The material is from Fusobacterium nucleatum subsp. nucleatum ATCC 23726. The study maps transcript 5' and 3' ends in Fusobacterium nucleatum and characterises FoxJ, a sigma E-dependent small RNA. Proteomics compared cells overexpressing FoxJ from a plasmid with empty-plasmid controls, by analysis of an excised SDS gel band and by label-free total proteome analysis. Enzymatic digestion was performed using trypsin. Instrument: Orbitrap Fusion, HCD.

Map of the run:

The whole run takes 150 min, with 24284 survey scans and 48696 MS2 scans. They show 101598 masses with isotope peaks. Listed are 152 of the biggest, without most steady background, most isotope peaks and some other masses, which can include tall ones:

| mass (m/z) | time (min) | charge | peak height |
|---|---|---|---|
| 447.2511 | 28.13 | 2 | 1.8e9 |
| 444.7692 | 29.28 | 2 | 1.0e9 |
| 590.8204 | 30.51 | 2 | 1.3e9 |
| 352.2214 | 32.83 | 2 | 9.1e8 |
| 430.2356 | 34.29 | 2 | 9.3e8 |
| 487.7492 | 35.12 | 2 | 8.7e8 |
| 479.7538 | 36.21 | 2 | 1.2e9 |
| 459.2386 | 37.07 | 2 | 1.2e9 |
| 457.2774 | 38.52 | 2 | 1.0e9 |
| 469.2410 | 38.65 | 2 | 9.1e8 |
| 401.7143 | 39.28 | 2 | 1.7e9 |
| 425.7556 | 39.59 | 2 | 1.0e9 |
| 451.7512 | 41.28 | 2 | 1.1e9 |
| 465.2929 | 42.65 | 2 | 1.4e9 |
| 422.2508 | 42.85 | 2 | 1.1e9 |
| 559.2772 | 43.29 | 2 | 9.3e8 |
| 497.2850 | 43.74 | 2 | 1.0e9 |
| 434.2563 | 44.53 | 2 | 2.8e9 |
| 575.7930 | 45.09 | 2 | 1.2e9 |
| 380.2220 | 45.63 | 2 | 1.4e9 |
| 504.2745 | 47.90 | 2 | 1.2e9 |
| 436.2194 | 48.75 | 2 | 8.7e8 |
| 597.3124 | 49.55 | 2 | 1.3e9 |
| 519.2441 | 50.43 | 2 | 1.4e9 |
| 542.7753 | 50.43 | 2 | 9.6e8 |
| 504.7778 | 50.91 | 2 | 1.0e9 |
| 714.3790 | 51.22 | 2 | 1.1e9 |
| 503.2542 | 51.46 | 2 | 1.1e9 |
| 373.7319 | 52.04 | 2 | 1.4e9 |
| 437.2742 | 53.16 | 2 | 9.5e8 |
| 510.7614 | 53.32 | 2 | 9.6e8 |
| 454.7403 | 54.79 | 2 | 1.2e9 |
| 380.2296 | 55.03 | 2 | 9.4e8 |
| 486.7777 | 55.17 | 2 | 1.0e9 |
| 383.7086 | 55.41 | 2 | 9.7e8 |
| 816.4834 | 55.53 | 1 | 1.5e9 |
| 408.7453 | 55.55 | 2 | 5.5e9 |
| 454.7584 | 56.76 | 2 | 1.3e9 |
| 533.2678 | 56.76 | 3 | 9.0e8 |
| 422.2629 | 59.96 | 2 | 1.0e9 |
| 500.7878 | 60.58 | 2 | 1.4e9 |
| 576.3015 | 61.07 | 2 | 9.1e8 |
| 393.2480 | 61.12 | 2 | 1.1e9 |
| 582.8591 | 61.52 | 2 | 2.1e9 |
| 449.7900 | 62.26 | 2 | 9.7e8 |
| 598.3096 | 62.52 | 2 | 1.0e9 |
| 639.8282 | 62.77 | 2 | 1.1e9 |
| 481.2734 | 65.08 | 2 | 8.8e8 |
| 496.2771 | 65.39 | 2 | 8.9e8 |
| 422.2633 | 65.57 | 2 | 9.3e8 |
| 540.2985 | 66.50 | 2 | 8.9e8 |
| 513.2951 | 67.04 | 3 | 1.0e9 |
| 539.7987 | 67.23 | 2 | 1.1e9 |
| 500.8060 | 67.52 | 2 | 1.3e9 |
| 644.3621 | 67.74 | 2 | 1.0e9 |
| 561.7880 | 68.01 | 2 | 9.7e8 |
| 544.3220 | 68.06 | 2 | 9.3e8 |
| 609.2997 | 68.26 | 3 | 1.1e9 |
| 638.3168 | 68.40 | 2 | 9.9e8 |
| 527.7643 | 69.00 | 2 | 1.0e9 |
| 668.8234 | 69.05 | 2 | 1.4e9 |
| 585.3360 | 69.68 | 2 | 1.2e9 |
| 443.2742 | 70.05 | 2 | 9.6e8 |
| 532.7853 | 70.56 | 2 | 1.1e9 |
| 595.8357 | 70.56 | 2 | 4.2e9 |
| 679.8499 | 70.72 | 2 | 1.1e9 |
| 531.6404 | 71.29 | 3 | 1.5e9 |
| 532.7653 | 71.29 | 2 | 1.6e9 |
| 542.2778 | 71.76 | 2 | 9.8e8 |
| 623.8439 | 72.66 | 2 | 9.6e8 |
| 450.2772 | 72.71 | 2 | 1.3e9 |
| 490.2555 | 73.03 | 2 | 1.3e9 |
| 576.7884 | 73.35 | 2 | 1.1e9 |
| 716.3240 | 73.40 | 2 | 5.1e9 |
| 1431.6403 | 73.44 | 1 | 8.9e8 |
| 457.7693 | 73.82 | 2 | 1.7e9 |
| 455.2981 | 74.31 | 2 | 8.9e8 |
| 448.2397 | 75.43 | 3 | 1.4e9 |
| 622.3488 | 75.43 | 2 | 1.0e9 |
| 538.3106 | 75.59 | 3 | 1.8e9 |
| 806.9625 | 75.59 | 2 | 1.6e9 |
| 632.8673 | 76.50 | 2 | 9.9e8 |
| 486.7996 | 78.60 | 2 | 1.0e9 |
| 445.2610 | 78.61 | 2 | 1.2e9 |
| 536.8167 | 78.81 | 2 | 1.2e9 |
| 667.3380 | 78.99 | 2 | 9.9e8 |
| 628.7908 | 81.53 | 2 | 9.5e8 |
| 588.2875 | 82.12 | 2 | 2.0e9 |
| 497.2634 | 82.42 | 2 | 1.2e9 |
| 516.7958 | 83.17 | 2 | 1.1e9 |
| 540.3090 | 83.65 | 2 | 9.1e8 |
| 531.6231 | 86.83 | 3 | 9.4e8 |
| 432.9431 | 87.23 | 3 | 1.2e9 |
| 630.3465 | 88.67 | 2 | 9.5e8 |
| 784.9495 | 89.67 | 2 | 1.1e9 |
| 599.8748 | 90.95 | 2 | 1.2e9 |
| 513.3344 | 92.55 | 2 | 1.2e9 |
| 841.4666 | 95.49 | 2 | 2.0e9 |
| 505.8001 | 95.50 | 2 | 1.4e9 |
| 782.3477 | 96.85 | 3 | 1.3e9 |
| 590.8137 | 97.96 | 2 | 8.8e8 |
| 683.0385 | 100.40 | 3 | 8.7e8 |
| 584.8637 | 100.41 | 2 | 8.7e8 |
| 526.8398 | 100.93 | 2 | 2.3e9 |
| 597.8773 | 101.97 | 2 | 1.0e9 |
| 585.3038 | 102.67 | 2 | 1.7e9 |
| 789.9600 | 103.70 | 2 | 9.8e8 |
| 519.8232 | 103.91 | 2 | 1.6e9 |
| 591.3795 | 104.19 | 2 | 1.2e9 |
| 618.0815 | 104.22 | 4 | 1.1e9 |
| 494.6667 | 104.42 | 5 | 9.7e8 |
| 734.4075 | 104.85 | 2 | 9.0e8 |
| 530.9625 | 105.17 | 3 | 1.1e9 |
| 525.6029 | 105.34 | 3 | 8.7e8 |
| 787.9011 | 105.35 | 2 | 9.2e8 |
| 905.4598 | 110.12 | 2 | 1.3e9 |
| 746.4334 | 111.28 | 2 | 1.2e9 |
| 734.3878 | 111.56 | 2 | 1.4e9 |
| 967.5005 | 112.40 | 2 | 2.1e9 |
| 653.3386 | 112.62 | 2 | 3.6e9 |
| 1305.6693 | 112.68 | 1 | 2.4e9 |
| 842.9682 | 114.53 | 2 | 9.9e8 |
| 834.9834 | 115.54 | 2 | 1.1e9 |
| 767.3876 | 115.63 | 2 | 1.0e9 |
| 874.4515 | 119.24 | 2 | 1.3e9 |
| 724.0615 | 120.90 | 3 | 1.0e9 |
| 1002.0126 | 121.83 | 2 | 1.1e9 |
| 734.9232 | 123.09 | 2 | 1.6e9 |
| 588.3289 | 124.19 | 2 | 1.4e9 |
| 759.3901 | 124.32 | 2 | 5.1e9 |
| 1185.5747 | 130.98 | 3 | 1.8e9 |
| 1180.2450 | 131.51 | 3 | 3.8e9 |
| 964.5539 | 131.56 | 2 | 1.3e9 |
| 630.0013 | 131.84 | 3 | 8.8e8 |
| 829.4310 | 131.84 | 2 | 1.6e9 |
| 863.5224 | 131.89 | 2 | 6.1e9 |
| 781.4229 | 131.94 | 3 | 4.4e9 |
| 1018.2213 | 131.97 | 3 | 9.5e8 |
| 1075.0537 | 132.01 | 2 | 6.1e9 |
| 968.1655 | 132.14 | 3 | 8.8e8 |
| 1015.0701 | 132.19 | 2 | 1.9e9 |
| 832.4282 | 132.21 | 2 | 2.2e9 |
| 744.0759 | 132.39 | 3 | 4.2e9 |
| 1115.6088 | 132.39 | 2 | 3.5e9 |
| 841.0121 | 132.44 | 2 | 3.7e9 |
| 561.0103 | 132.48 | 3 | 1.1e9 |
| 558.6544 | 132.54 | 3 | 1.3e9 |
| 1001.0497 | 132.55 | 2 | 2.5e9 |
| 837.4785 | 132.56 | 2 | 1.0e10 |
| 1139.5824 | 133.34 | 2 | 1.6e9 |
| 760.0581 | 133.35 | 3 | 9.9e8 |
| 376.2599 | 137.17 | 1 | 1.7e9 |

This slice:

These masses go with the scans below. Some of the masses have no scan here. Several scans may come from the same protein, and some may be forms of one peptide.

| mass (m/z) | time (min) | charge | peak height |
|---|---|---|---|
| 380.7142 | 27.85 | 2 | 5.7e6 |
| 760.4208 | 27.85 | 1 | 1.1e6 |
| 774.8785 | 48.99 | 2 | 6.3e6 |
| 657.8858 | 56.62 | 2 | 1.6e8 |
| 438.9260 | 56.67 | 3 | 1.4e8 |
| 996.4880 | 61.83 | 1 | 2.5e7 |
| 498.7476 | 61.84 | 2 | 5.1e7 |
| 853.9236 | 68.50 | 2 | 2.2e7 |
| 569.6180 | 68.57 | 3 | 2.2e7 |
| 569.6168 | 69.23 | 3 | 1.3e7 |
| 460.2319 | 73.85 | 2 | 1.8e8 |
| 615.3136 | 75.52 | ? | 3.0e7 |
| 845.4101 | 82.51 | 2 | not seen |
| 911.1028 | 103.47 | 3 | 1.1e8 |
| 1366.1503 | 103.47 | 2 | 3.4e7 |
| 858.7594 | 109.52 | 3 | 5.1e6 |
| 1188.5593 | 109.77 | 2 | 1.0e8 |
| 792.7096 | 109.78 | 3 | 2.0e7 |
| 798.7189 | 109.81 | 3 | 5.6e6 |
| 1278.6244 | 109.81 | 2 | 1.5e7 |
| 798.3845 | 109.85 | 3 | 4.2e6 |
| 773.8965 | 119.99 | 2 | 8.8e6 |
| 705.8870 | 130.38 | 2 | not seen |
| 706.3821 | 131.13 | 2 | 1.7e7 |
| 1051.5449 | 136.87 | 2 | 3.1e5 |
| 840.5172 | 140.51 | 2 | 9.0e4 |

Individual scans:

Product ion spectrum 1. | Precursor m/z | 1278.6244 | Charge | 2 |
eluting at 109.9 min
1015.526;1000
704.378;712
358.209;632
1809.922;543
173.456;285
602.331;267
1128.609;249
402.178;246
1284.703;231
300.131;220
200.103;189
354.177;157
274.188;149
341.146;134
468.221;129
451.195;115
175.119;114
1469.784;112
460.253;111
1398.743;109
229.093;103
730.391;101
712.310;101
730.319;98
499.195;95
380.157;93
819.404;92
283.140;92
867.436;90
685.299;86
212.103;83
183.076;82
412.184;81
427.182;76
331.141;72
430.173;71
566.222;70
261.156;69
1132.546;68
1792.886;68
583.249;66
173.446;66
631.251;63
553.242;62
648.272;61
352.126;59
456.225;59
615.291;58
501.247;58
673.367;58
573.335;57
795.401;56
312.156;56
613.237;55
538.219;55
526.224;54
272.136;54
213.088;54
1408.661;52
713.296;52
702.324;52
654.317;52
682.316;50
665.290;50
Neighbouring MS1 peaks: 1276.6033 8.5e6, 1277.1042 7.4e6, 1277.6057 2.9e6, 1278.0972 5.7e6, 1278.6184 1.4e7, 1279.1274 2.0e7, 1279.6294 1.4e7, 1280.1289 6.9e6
Assignment: GGNAFNSVPNEANGVIPVDMLGEVR (prob. 0.99)
Protein: Putative dipeptidase (pepD2, D5RFX7)
Interpreted peaks: 1015.53 -> y_9 | 704.38 -> y_6 | 1809.92 -> y_17 | 1128.61 -> y_10 | 1284.70 -> y_12 | 300.13 -> b_4 | 274.19 -> y_2 | 341.15 -> int(PNE) | 175.12 -> y_1 | 1469.78 -> y_14 | 460.25 -> y_4 | 1398.74 -> y_13 | 229.09 -> b_3 | 730.32 -> b_8-NH3 | 819.40 -> y_7 | 212.10 -> int(PN) | 412.18 -> int(PNEA) | 430.17 -> b_5-NH3 | 1792.89 -> y_17-NH3 | 583.25 -> int(PNEANG) | 631.25 -> b_7-NH3 | 648.27 -> b_7 | 573.34 -> y_5 | 312.16 -> int(PVD) | 526.22 -> int(PNEAN) | 272.14 -> a_4

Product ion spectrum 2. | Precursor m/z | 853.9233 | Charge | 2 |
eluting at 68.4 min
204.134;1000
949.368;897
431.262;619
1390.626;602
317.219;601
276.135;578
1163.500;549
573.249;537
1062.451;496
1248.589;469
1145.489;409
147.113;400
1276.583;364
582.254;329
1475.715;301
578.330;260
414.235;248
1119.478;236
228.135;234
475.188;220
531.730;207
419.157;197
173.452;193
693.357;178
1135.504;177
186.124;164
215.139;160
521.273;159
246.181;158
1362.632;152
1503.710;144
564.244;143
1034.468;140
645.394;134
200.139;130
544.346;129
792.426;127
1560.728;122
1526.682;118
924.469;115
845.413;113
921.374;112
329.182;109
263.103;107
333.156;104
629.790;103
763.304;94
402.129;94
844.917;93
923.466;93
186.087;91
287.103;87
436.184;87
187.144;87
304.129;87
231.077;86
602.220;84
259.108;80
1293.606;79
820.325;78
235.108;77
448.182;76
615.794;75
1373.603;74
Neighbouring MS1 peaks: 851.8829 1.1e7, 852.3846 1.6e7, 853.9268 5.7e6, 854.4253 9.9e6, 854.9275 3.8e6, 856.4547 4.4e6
Assignment: C(cam)TDRETGELTLNLGK (prob. 0.99)
Protein: Putative dipeptidase (pepD2, D5RFX7)
Interpreted peaks: 204.13 -> y_2 | 949.37 -> b_8 | 431.26 -> y_4 | 1390.63 -> b_12 | 317.22 -> y_3 | 1163.50 -> b_10 | 573.25 -> b_10-H2O^2+ | 1062.45 -> b_9 | 1248.59 -> a_11 | 1145.49 -> b_10-H2O | 147.11 -> y_1 | 1276.58 -> b_11 | 582.25 -> b_10^2+ | 1475.72 -> a_13 | 414.24 -> y_4-NH3 | 228.14 -> int(LN) | 475.19 -> b_8^2+ | 531.73 -> b_9^2+ | 1135.50 -> a_10 | 186.12 -> y_2-H2O | 215.14 -> int(LT) | 1362.63 -> a_12 | 1503.71 -> b_13 | 645.39 -> y_6 | 200.14 -> int(LN-CO) | 544.35 -> y_5 | 1560.73 -> b_14 | 845.41 -> p-NH3^2+ | 921.37 -> a_8 | 329.18 -> int(TLN) | 629.79 -> b_11-H2O^2+ | 763.30 -> b_6 | 844.92 -> p-H2O^2+ | 187.14 -> int(LT-CO) | 820.33 -> b_7 | 1373.60 -> b_12-NH3

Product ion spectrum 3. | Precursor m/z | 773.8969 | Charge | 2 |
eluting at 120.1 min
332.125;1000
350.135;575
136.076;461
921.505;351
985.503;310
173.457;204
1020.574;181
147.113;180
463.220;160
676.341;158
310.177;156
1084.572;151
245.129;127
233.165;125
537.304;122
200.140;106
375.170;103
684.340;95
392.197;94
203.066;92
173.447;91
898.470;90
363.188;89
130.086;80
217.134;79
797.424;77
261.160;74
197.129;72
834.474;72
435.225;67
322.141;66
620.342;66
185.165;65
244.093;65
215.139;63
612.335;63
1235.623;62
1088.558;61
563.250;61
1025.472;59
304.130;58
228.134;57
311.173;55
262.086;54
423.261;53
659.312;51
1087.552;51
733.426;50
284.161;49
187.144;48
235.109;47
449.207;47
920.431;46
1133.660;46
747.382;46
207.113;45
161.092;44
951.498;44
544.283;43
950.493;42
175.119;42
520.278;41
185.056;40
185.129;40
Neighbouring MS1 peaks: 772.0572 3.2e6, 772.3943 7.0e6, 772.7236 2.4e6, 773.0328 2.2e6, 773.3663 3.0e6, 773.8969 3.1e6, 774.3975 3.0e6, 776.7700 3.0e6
Assignment: DSFLVSTLM(ox)NIYK (prob. 0.99)
Protein: Putative dipeptidase (pepD2, D5RFX7)
Interpreted peaks: 332.13 -> b_3-H2O | 350.14 -> b_3 | 136.08 -> immonium Y | 921.51 -> y_8-CH4SO | 985.50 -> y_8 | 1020.57 -> y_9-CH4SO | 147.11 -> y_1 | 463.22 -> b_4 | 310.18 -> y_2 | 1084.57 -> y_9 | 233.17 -> int(FL-CO) | 537.30 -> y_4 | 200.14 -> int(NI-CO) | 375.17 -> int(LM(ox)N) | 684.34 -> y_5 | 203.07 -> b_2 | 898.47 -> y_7 | 130.09 -> y_1-NH3 | 797.42 -> y_6 | 261.16 -> int(FL) | 197.13 -> int(TL-H2O) | 834.47 -> y_7-CH4SO | 435.23 -> a_4 | 322.14 -> a_3 | 620.34 -> y_5-CH4SO | 215.14 -> int(TL) | 228.13 -> int(NI) | 262.09 -> int(M(ox)N) | 423.26 -> y_3 | 733.43 -> y_6-CH4SO | 187.14 -> int(TL-CO) | 235.11 -> int(SF) | 449.21 -> int(STLM(ox)) | 1133.66 -> y_10-CH4SO | 207.11 -> int(SF-CO) | 544.28 -> b_5-H2O | 520.28 -> y_4-NH3 | 185.06 -> b_2-H2O

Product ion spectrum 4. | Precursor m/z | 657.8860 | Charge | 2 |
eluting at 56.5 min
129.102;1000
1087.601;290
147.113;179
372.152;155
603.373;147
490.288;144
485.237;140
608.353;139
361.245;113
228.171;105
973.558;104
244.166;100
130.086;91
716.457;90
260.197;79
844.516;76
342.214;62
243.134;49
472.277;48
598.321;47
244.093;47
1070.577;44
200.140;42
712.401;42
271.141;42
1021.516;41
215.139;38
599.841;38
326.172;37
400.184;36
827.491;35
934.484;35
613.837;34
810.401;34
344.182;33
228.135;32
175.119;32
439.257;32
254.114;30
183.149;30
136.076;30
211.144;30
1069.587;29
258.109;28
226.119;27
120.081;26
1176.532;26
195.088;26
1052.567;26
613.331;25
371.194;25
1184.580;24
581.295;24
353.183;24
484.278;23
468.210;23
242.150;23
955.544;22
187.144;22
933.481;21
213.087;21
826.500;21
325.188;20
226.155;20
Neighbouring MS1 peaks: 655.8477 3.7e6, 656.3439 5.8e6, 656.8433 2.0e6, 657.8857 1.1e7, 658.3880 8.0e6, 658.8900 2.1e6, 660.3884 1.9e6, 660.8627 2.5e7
Assignment: VKNEQIIETIK (prob. 0.99)
Protein: Putative dipeptidase (pepD2, D5RFX7)
Interpreted peaks: 129.10 -> y_1-H2O | 1087.60 -> y_9 | 147.11 -> y_1 | 372.15 -> int(NEQ) | 603.37 -> y_5 | 490.29 -> y_4 | 485.24 -> int(NEQI) | 608.35 -> y_10^2+ | 361.25 -> y_3 | 228.17 -> b_2 | 973.56 -> y_8 | 130.09 -> y_1-NH3 | 716.46 -> y_6 | 260.20 -> y_2 | 844.52 -> y_7 | 342.21 -> b_3 | 243.13 -> int(IE) | 472.28 -> y_4-H2O | 244.09 -> int(NE) | 1070.58 -> y_9-NH3 | 712.40 -> b_6 | 215.14 -> int(TI) | 599.84 -> y_10-NH3^2+ | 326.17 -> int(IET-H2O) | 827.49 -> y_7-NH3 | 344.18 -> int(IET) | 211.14 -> b_2-NH3 | 1069.59 -> y_9-H2O | 258.11 -> int(EQ) | 371.19 -> int(EQI) | 353.18 -> int(EQI-H2O) | 484.28 -> int(EQII) | 242.15 -> int(QI) | 955.54 -> y_8-H2O | 187.14 -> int(TI-CO) | 826.50 -> y_7-H2O | 325.19 -> b_3-NH3

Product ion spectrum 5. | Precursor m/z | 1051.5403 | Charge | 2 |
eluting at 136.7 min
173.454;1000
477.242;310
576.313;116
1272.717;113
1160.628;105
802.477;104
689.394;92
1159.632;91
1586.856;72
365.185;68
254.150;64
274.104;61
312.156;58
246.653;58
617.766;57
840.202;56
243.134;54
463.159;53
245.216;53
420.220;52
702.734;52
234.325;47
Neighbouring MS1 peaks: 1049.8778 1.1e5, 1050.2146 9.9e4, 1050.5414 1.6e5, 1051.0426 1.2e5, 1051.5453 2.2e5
Assignment: not identified

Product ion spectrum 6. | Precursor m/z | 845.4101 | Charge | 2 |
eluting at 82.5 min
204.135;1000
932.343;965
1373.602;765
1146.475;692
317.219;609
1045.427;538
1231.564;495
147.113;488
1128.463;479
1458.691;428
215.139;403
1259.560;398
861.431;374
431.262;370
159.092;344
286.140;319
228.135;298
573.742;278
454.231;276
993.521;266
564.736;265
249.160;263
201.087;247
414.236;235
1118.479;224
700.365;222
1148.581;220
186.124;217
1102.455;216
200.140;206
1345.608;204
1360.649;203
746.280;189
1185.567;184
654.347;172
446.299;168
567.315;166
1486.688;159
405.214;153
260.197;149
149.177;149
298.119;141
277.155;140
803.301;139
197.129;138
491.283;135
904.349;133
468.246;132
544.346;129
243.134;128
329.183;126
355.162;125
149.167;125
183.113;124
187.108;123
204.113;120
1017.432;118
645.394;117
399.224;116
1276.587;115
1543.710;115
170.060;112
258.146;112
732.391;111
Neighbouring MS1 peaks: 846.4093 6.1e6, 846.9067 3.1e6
Against scan 2, this peptide measures about 17.03 Da lighter. The peaks in common include that scan's y_1, y_2, y_3, y_4, y_5 and y_6. Moved by the same mass: scan 2's b_6 to 746.28, b_7 to 803.30, b_8 to 932.34, b_9 to 1045.43, b_10 to 1146.48.
Assignment: C(pyrocam)TDRETGELTLNLGK (prob. 0.65)
Protein: Putative dipeptidase (pepD2, D5RFX7), if the peptide is right
Interpreted peaks: 204.14 -> y_2 | 932.34 -> b_8 | 1373.60 -> b_12 | 1146.48 -> b_10 | 317.22 -> y_3 | 1045.43 -> b_9 | 1231.56 -> a_11 | 147.11 -> y_1 | 1128.46 -> b_10-H2O | 1458.69 -> a_13 | 215.14 -> int(LT) | 1259.56 -> b_11 | 431.26 -> y_4 | 228.14 -> int(LN) | 573.74 -> b_10^2+ | 564.74 -> b_10-H2O^2+ | 414.24 -> y_4-NH3 | 1118.48 -> a_10 | 186.12 -> y_2-H2O | 200.14 -> int(LN-CO) | 1345.61 -> a_12 | 746.28 -> b_6 | 1486.69 -> b_13 | 803.30 -> b_7 | 197.13 -> int(LT-H2O) | 904.35 -> a_8 | 544.35 -> y_5 | 243.13 -> int(EL) | 329.18 -> int(TLN) | 187.11 -> y_2-NH3 | 1017.43 -> a_9 | 645.39 -> y_6 | 1543.71 -> b_14

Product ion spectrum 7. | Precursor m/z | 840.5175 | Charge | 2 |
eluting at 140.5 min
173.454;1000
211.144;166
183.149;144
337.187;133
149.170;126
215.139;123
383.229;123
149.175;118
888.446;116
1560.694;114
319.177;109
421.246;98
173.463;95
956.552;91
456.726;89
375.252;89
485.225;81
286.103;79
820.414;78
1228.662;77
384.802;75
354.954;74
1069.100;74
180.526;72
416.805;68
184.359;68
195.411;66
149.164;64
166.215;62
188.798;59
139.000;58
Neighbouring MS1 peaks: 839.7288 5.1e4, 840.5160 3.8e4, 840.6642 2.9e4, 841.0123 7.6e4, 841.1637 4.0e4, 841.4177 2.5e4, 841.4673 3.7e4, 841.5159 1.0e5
Assignment: no peptide assigned

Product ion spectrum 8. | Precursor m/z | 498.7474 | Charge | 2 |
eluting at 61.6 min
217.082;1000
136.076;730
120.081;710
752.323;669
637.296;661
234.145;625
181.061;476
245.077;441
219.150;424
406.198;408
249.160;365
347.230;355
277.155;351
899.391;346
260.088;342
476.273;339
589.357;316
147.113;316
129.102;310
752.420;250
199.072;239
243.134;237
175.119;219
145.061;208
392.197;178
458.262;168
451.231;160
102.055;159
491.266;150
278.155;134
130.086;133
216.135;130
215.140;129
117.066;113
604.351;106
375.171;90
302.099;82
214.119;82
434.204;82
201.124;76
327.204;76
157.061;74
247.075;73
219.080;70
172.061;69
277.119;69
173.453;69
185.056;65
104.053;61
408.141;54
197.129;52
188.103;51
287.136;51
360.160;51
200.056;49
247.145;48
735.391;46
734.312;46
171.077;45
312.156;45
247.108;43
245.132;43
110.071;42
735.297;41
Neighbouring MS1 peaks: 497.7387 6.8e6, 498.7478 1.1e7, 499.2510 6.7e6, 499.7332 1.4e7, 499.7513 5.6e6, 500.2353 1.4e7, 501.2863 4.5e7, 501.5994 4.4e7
Assignment: DEYLEISK (prob. 0.99)
Protein: Putative dipeptidase (pepD2, D5RFX7)
Interpreted peaks: 217.08 -> a_2 | 136.08 -> immonium Y | 234.15 -> y_2 | 245.08 -> b_2 | 406.20 -> int(EYL) | 347.23 -> y_3 | 476.27 -> y_4 | 589.36 -> y_5 | 147.11 -> y_1 | 129.10 -> y_1-H2O | 752.42 -> y_6 | 458.26 -> y_4-H2O | 102.06 -> immonium E | 130.09 -> y_1-NH3 | 216.14 -> y_2-H2O | 408.14 -> b_3 | 735.39 -> y_6-NH3
Another precursor seems to contribute: SGDMLVNMK (2+, m/z 497.74): 145.06 -> b_2 | 260.09 -> b_3 | 278.16 -> y_2 | 392.20 -> y_3 | 491.27 -> y_4 | 604.35 -> y_5

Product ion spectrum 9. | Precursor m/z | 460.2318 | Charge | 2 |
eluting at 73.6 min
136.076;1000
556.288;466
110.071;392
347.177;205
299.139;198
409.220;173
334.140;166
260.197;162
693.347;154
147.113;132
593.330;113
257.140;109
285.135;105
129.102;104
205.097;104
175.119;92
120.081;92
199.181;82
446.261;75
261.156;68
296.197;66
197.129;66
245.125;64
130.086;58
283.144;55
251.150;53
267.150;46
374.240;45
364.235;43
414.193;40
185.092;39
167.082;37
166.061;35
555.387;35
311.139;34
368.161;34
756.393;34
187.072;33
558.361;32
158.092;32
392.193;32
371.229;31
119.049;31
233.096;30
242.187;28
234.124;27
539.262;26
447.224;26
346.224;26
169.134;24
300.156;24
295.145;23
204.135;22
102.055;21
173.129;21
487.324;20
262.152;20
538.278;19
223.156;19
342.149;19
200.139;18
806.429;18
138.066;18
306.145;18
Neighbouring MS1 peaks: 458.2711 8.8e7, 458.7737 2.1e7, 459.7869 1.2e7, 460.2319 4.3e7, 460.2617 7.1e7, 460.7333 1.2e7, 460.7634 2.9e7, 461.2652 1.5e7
Assignment: YYFGELK (prob. 0.99)
Protein: Putative dipeptidase (pepD2, D5RFX7)
Interpreted peaks: 136.08 -> immonium Y | 299.14 -> a_2 | 334.14 -> int(FGE) | 260.20 -> y_2 | 147.11 -> y_1 | 593.33 -> y_5 | 129.10 -> y_1-H2O | 120.08 -> immonium F | 446.26 -> y_4 | 130.09 -> y_1-NH3 | 368.16 -> int(YFG) | 756.39 -> y_6 | 371.23 -> y_3-H2O | 242.19 -> y_2-H2O | 447.22 -> int(FGEL) | 300.16 -> int(GEL) | 102.06 -> immonium E
Another precursor seems to contribute: LLHFFSR (2+, m/z 460.26): 175.12 -> y_1 | 262.15 -> y_2 | 364.24 -> b_3 | 409.22 -> y_3 | 556.29 -> y_4 | 693.35 -> y_5 | 806.43 -> y_6

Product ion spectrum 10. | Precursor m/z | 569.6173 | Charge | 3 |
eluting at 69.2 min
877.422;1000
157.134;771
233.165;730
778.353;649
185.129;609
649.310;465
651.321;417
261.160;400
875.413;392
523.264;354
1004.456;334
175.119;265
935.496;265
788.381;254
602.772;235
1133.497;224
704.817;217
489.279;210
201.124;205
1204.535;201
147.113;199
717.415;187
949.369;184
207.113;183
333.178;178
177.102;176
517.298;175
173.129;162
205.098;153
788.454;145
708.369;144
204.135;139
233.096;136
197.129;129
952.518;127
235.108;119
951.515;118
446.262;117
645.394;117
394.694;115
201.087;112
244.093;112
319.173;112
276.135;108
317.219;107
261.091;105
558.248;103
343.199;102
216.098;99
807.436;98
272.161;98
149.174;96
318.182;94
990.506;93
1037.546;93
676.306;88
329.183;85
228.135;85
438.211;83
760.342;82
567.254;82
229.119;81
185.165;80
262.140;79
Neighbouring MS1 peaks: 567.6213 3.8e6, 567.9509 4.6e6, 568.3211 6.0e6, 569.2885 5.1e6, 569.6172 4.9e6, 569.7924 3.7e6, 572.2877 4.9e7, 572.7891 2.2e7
Assignment: LALGFAEESHQGQYR as its M+1 isotope (prob. 0.90)
Protein: RelA/SpoT family protein (relA, D5RBD6)
Interpreted peaks: 157.13 -> a_2 | 185.13 -> b_2 | 651.32 -> y_5 | 875.41 -> y_7 | 523.26 -> y_4 | 1004.46 -> y_8 | 175.12 -> y_1 | 788.38 -> y_6 | 602.77 -> y_10^2+ | 1133.50 -> y_9 | 704.82 -> y_12^2+ | 1204.54 -> y_10 | 394.69 -> y_6^2+ | 276.14 -> int(GFA) | 558.25 -> y_9-H2O^2+ | 318.18 -> int(LGF) | 676.31 -> y_11^2+ | 438.21 -> y_7^2+ | 567.25 -> y_9^2+

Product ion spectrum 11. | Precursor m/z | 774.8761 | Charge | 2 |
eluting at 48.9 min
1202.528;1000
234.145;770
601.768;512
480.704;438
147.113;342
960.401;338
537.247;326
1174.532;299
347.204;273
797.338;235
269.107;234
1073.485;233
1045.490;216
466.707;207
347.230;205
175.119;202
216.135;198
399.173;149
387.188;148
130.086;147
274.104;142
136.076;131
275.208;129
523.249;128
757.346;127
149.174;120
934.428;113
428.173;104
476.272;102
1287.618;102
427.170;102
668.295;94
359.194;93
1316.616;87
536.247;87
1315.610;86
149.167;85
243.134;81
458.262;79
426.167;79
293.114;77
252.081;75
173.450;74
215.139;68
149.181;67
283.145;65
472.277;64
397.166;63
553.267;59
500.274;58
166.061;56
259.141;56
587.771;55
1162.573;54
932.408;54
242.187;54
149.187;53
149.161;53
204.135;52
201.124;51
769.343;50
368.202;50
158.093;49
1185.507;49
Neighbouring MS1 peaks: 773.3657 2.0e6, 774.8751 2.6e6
Against scan 8, this peptide measures about 552.26 Da heavier. The peaks in common include scan 8's y_1, y_2, y_3 and y_4. Moved by the same mass: that scan's b_2 to 797.34 (b_6 here), b_3 to 960.40 (b_7 here).
Assignment: MHQRDEYLEISK (prob. 0.99)
Protein: Putative dipeptidase (pepD2, D5RFX7)
Interpreted peaks: 1202.53 -> b_9 | 234.15 -> y_2 | 601.77 -> b_9^2+ | 480.70 -> b_7^2+ | 147.11 -> y_1 | 960.40 -> b_7 | 537.25 -> b_8^2+ | 1174.53 -> a_9 | 797.34 -> b_6 | 269.11 -> b_2 | 1073.49 -> b_8 | 1045.49 -> a_8 | 347.23 -> y_3 | 216.14 -> y_2-H2O | 399.17 -> b_6^2+ | 130.09 -> y_1-NH3 | 136.08 -> immonium Y | 476.27 -> y_4 | 1287.62 -> a_10 | 668.30 -> b_5 | 1316.62 -> b_10 isotope | 1315.61 -> b_10 | 243.13 -> int(LE) | 458.26 -> y_4-H2O | 293.11 -> int(EY) | 215.14 -> int(LE-CO) | 397.17 -> b_3 | 553.27 -> b_4 | 932.41 -> a_7 | 201.12 -> int(IS) | 769.34 -> a_6 | 368.20 -> y_6-NH3^2+ | 1185.51 -> b_9-NH3

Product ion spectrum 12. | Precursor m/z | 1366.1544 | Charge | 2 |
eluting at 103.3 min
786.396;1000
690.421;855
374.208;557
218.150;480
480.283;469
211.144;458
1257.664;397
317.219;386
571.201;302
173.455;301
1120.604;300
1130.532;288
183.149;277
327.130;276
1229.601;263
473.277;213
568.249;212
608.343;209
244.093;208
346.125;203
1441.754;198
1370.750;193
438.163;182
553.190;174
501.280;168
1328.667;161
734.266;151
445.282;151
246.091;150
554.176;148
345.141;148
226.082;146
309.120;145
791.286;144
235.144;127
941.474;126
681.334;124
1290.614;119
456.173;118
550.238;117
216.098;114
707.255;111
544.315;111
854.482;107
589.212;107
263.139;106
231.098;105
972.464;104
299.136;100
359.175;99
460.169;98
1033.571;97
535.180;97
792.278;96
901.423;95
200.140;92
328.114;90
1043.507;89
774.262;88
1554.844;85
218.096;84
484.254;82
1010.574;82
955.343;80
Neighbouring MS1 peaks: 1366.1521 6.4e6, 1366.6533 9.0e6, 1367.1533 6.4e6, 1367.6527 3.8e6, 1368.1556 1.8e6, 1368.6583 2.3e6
Assignment: ENTEDYGYEFLLHSNTQPLYVAK (prob. 0.99)
Protein: Putative dipeptidase (pepD2, D5RFX7)
Interpreted peaks: 690.42 -> y_6 | 374.21 -> int(PLY) | 218.15 -> y_2 | 480.28 -> y_4 | 1257.66 -> y_11 | 317.22 -> y_3 | 571.20 -> b_5-H2O | 1120.60 -> y_10 | 327.13 -> b_3-H2O | 473.28 -> int(PLYV) | 244.09 -> b_2 | 346.13 -> int(TED) | 1370.75 -> y_12 | 734.27 -> b_6-H2O | 345.14 -> b_3 | 226.08 -> b_2-H2O | 791.29 -> b_7-H2O | 456.17 -> b_4-H2O | 216.10 -> a_2 | 544.32 -> int(PLYVA) | 589.21 -> b_5 | 460.17 -> int(NTED) | 1033.57 -> y_9 | 792.28 -> b_7-NH3 | 200.14 -> y_2-H2O | 328.11 -> b_3-NH3 | 955.34 -> b_8-NH3

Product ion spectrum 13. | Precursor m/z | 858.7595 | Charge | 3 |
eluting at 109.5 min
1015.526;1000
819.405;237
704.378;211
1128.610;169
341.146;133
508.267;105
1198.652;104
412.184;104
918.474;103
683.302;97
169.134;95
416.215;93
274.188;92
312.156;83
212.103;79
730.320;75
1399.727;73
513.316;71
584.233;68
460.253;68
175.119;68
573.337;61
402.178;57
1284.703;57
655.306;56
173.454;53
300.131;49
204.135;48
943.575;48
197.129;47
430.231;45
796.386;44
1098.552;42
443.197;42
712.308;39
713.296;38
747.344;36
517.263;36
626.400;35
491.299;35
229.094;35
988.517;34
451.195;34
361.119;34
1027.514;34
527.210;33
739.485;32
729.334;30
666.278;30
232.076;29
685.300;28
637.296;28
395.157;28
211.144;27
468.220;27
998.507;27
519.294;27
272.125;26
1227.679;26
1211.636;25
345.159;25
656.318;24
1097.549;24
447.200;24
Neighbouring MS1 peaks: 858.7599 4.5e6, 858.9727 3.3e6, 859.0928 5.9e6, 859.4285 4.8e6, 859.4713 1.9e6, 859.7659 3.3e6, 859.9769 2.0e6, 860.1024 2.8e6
Assignment: GGNAFNSVP(ox)NEANGVIPVDMLGEVR as its M+2 isotope (prob. 0.95)
Protein: Putative dipeptidase (pepD2, D5RFX7)
Interpreted peaks: 1015.53 -> y_9 | 819.41 -> y_7 | 704.38 -> y_6 | 1128.61 -> y_10 | 508.27 -> y_9^2+ | 918.47 -> y_8 | 169.13 -> int(PV-CO) | 274.19 -> y_2 | 312.16 -> int(PVD) | 730.32 -> b_8-NH3 | 460.25 -> y_4 | 175.12 -> y_1 | 573.34 -> y_5 | 1284.70 -> y_12 | 300.13 -> b_4 | 197.13 -> int(PV) | 443.20 -> int(PVDM) | 747.34 -> b_8 | 229.09 -> b_3 | 729.33 -> b_8-H2O | 211.14 -> int(IP) | 998.51 -> y_9-NH3 | 1227.68 -> y_11 | 447.20 -> b_5

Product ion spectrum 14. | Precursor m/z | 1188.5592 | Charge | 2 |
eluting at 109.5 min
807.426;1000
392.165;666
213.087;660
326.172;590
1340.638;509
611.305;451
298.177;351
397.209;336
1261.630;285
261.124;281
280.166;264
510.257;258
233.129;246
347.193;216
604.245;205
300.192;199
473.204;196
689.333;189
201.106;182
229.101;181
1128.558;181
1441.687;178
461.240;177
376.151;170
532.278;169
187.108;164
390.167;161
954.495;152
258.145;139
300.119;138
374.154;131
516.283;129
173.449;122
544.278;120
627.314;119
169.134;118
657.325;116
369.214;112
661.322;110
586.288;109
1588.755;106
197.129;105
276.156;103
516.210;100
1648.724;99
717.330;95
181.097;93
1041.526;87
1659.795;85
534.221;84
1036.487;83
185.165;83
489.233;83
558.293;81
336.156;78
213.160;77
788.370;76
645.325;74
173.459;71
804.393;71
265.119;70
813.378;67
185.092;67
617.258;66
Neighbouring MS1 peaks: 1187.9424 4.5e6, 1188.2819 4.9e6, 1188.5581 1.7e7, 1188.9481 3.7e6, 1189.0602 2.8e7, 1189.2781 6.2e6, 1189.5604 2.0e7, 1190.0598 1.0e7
Assignment: MPYPDIAFTPDSSFPVTYAEK (prob. 0.99)
Protein: Putative dipeptidase (pepD2, D5RFX7)
Interpreted peaks: 807.43 -> y_7 | 392.17 -> b_3 | 213.09 -> int(PD) | 326.17 -> int(PDI) | 1340.64 -> y_12 | 611.31 -> y_5 | 298.18 -> int(PVT) | 397.21 -> int(PDIA) | 261.12 -> int(PY) | 280.17 -> int(PVT-H2O) | 510.26 -> y_4 | 233.13 -> int(PY-CO) | 347.19 -> y_3 | 604.25 -> b_5 | 473.20 -> int(PYPD) | 689.33 -> a_6 | 201.11 -> a_2 | 229.10 -> b_2 | 1128.56 -> y_10 | 1441.69 -> y_13 | 461.24 -> int(PVTY) | 376.15 -> int(YPD) | 532.28 -> int(PVTYA) | 954.50 -> y_8 | 258.15 -> y_2-H2O | 300.12 -> int(PDS) | 374.15 -> b_3-H2O | 544.28 -> int(PDIAF) | 169.13 -> int(PV-CO) | 657.33 -> int(PYPDIA) | 661.32 -> int(PVTYAE) | 586.29 -> int(PYPDI) | 1588.76 -> y_14 | 197.13 -> int(PV) | 276.16 -> y_2 | 1648.72 -> b_15-H2O | 717.33 -> b_6 | 1041.53 -> y_9 | 1659.80 -> y_15 | 534.22 -> int(PDSSF) | 1036.49 -> b_9 | 489.23 -> int(YPDI) | 336.16 -> int(TYA) | 788.37 -> b_7 | 645.33 -> int(PDIAFT) | 265.12 -> int(TY) | 185.09 -> int(PD-CO)

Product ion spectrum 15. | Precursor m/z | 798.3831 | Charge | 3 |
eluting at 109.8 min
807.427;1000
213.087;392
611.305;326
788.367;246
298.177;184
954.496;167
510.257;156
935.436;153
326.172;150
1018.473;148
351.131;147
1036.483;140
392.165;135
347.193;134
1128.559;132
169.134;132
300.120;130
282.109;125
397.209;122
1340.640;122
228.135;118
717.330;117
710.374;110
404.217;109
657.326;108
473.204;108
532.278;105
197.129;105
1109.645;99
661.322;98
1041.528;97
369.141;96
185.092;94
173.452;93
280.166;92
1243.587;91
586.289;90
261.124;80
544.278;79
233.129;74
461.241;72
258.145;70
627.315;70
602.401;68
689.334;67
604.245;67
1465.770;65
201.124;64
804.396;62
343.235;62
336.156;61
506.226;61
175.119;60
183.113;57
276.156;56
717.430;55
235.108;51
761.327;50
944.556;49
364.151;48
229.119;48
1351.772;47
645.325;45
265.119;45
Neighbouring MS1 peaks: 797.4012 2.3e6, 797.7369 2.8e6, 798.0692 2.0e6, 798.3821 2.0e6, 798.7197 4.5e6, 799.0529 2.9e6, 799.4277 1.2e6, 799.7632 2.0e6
Assignment: MPYPDIAFTP(ox)DSSFPVTYAEK as its M+1 isotope (prob. 0.90)
Protein: Putative dipeptidase (pepD2, D5RFX7)
Interpreted peaks: 807.43 -> y_7 | 213.09 -> int(PD) | 611.31 -> y_5 | 788.37 -> b_7 | 298.18 -> int(PVT) | 954.50 -> y_8 | 510.26 -> y_4 | 935.44 -> b_8 | 326.17 -> int(PDI) | 1018.47 -> b_9-H2O | 1036.48 -> b_9 | 392.17 -> b_3 | 347.19 -> y_3 | 1128.56 -> y_10 | 169.13 -> int(PV-CO) | 397.21 -> int(PDIA) | 717.33 -> b_6 | 710.37 -> y_6 | 404.22 -> y_7^2+ | 657.33 -> int(PYPDIA) | 473.20 -> int(PYPD) | 532.28 -> int(PVTYA) | 197.13 -> int(PV) | 661.32 -> int(PVTYAE) | 1041.53 -> y_9 | 185.09 -> int(PD-CO) | 280.17 -> int(PVT-H2O) | 1243.59 -> y_11 | 586.29 -> int(PYPDI) | 261.12 -> int(PY) | 544.28 -> int(PDIAF) | 233.13 -> int(PY-CO) | 461.24 -> int(PVTY) | 258.15 -> y_2-H2O | 689.33 -> a_6 | 604.25 -> b_5 | 201.12 -> int(VT) | 336.16 -> int(TYA) | 183.11 -> int(VT-H2O) | 276.16 -> y_2 | 235.11 -> int(SF) | 364.15 -> int(YAE) | 229.12 -> int(DI) | 645.33 -> int(PDIAFT) | 265.12 -> int(TY)

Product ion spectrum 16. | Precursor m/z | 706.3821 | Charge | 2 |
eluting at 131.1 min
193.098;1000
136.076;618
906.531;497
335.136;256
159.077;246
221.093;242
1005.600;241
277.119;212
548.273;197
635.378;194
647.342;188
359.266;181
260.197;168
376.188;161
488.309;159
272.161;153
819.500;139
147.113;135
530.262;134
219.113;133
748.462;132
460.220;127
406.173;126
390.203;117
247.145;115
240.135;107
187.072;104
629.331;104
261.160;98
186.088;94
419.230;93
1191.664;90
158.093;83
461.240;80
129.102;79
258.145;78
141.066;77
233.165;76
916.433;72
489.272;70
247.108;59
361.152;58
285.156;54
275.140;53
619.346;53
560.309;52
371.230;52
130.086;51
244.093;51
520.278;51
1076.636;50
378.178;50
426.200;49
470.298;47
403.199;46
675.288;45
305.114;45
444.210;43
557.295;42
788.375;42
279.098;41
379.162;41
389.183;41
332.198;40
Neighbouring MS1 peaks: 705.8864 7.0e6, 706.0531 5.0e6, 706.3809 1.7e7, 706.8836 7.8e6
Assignment: GYNAVSALFEVLK as its M+1 isotope (prob. 0.90)
Protein: Putative dipeptidase (pepD2, D5RFX7)
Interpreted peaks: 193.10 -> a_2 | 136.08 -> immonium Y | 906.53 -> y_8 | 335.14 -> b_3 | 159.08 -> int(SA) | 221.09 -> b_2 | 1005.60 -> y_9 | 277.12 -> int(FE) | 635.38 -> y_5 | 359.27 -> y_3 | 260.20 -> y_2 | 376.19 -> int(FEV) | 488.31 -> y_4 | 272.16 -> int(SAL) | 819.50 -> y_7 | 147.11 -> y_1 | 748.46 -> y_6 | 406.17 -> b_4 | 390.20 -> int(LFE) | 240.14 -> int(AVS-H2O) | 261.16 -> int(LF) | 186.09 -> int(NA) | 419.23 -> int(SALF) | 158.09 -> int(NA-CO) | 461.24 -> int(ALFE) | 129.10 -> y_1-H2O | 258.15 -> int(AVS) | 141.07 -> int(SA-H2O) | 233.17 -> int(LF-CO) | 489.27 -> int(LFEV) | 285.16 -> int(NAV) | 371.23 -> int(VSAL) | 130.09 -> y_1-NH3 | 1076.64 -> y_10 | 378.18 -> a_4 | 470.30 -> y_4-H2O | 332.20 -> int(ALF)

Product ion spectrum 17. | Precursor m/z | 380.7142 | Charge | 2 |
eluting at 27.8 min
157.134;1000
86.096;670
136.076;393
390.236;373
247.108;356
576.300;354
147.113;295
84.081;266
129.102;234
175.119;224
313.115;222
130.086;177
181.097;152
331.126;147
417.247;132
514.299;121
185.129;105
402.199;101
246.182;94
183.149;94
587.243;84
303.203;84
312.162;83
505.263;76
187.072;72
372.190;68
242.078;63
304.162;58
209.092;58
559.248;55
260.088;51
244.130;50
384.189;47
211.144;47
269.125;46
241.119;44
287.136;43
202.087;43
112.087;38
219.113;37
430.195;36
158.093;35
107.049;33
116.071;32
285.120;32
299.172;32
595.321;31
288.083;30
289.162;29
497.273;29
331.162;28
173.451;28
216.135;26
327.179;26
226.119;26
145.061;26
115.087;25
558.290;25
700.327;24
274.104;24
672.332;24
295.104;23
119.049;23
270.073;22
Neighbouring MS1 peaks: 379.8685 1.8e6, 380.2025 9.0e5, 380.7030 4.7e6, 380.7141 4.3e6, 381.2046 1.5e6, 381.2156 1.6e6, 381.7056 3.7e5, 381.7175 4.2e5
Assignment: AIADSGVK (prob. 0.99)
Protein: Putative dipeptidase (pepD2, D5RFX7)
Interpreted peaks: 157.13 -> a_2 | 86.10 -> immonium L/I | 390.24 -> y_4 | 576.30 -> y_6 | 147.11 -> y_1 | 84.08 -> immonium K-NH3 | 129.10 -> y_1-H2O | 130.09 -> y_1-NH3 | 331.13 -> int(ADSG) | 185.13 -> b_2 | 246.18 -> y_2 | 303.20 -> y_3 | 505.26 -> y_5 | 187.07 -> int(AD) | 242.08 -> int(DSG-H2O) | 260.09 -> int(DSG) | 244.13 -> y_5-H2O^2+ | 145.06 -> int(SG) | 558.29 -> y_6-H2O | 274.10 -> int(ADS)

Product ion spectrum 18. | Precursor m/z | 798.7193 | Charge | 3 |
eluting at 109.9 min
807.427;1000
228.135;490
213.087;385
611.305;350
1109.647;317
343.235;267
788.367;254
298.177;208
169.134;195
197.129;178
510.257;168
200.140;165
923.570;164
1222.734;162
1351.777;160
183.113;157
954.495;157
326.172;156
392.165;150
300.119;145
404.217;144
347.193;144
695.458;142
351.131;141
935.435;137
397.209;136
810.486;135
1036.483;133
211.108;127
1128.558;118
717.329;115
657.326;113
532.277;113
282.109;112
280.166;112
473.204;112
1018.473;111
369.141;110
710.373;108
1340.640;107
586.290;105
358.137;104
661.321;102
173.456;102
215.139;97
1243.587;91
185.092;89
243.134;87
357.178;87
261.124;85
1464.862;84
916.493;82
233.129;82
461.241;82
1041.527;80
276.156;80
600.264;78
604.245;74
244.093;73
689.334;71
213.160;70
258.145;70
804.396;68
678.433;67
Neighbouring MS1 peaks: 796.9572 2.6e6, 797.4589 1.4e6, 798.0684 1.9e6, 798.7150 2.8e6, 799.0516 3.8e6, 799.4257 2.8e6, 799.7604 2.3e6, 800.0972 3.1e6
Assignment: MPYPDIAFTP(ox)DSSFPVTYAEK as its M+2 isotope (prob. 0.90)
Protein: Putative dipeptidase (pepD2, D5RFX7)
Interpreted peaks: 807.43 -> y_7 | 611.31 -> y_5 | 788.37 -> b_7 | 298.18 -> int(PVT) | 510.26 -> y_4 | 954.50 -> y_8 | 326.17 -> int(PDI) | 392.17 -> b_3 | 404.22 -> y_7^2+ | 347.19 -> y_3 | 935.44 -> b_8 | 397.21 -> int(PDIA) | 1036.48 -> b_9 | 1128.56 -> y_10 | 717.33 -> b_6 | 657.33 -> int(PYPDIA) | 532.28 -> int(PVTYA) | 280.17 -> int(PVT-H2O) | 473.20 -> int(PYPD) | 1018.47 -> b_9-H2O | 710.37 -> y_6 | 586.29 -> int(PYPDI) | 661.32 -> int(PVTYAE) | 1243.59 -> y_11 | 461.24 -> int(PVTY) | 1041.53 -> y_9 | 276.16 -> y_2 | 604.25 -> b_5 | 689.33 -> a_6 | 258.15 -> y_2-H2O

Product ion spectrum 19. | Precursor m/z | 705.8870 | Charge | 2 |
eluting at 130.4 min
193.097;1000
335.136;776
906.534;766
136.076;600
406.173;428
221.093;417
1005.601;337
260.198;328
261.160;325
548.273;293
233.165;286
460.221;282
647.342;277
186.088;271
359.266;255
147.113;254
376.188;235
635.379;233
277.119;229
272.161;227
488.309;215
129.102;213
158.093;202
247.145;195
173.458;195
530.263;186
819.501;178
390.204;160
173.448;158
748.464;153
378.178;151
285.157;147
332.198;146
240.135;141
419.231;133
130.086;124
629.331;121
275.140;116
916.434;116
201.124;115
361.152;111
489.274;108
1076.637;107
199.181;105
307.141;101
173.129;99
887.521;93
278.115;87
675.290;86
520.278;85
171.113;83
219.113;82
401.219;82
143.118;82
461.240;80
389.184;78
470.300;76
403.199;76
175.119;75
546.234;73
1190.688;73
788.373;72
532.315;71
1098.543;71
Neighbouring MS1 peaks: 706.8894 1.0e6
Assignment: GYNAVSALFEVLK (prob. 0.99)
Protein: Putative dipeptidase (pepD2, D5RFX7)
Interpreted peaks: 193.10 -> a_2 | 335.14 -> b_3 | 906.53 -> y_8 | 136.08 -> immonium Y | 406.17 -> b_4 | 221.09 -> b_2 | 1005.60 -> y_9 | 260.20 -> y_2 | 261.16 -> int(LF) | 233.17 -> int(LF-CO) | 186.09 -> int(NA) | 359.27 -> y_3 | 147.11 -> y_1 | 376.19 -> int(FEV) | 635.38 -> y_5 | 277.12 -> int(FE) | 272.16 -> int(SAL) | 488.31 -> y_4 | 129.10 -> y_1-H2O | 158.09 -> int(NA-CO) | 819.50 -> y_7 | 390.20 -> int(LFE) | 748.46 -> y_6 | 378.18 -> a_4 | 285.16 -> int(NAV) | 332.20 -> int(ALF) | 419.23 -> int(SALF) | 130.09 -> y_1-NH3 | 489.27 -> int(LFEV) | 1076.64 -> y_10 | 307.14 -> a_3 | 278.12 -> int(YN) | 171.11 -> int(AV) | 143.12 -> int(AV-CO) | 461.24 -> int(ALFE) | 470.30 -> y_4-H2O | 1190.69 -> y_11

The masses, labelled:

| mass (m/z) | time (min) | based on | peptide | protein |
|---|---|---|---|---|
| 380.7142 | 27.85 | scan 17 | AIADSGVK | pepD2 |
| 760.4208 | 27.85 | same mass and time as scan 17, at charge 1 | AIADSGVK | pepD2 |
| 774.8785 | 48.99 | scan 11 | MHQRDEYLEISK | pepD2 |
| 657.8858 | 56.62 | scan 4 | VKNEQIIETIK | pepD2 |
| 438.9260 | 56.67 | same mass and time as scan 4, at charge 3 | VKNEQIIETIK | pepD2 |
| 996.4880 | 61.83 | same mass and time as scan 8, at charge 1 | DEYLEISK | pepD2 |
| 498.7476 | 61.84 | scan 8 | DEYLEISK | pepD2 |
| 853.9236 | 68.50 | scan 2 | C(cam)TDRETGELTLNLGK | pepD2 |
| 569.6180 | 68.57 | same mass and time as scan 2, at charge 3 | C(cam)TDRETGELTLNLGK | pepD2 |
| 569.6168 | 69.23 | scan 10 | LALGFAEESHQGQYR as its M+1 isotope | relA |
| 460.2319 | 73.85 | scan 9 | YYFGELK | pepD2 |
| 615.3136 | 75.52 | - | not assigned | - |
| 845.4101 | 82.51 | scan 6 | C(pyrocam)TDRETGELTLNLGK (uncertain) | pepD2, if the peptide is right |
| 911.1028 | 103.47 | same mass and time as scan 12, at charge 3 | ENTEDYGYEFLLHSNTQPLYVAK | pepD2 |
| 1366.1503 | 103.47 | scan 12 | ENTEDYGYEFLLHSNTQPLYVAK | pepD2 |
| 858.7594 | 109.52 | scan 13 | GGNAFNSVP(ox)NEANGVIPVDMLGEVR as its M+2 isotope | pepD2 |
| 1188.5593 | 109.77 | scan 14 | MPYPDIAFTPDSSFPVTYAEK | pepD2 |
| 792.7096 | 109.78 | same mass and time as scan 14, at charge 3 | MPYPDIAFTPDSSFPVTYAEK | pepD2 |
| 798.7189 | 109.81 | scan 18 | MPYPDIAFTP(ox)DSSFPVTYAEK as its M+2 isotope | pepD2 |
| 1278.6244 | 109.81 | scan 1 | GGNAFNSVPNEANGVIPVDMLGEVR | pepD2 |
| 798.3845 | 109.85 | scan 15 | MPYPDIAFTP(ox)DSSFPVTYAEK as its M+1 isotope | pepD2 |
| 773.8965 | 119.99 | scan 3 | DSFLVSTLM(ox)NIYK | pepD2 |
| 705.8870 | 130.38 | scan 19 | GYNAVSALFEVLK | pepD2 |
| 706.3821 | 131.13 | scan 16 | GYNAVSALFEVLK as its M+1 isotope | pepD2 |
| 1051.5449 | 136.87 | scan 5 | not assigned | - |
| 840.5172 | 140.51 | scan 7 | not assigned | - |

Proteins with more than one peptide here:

- Scans 1, 2, 3, 4, 8, 9, 11, 12, 13, 14, 15, 16, 17, 18 and 19: 11 peptides of Putative dipeptidase (pepD2, D5RFX7). These scans cover residues 128-135, 157-184, 205-229, 260-272, 305-319, 339-385 and 424-435 of its 452 residues. Scan 6 may belong here too.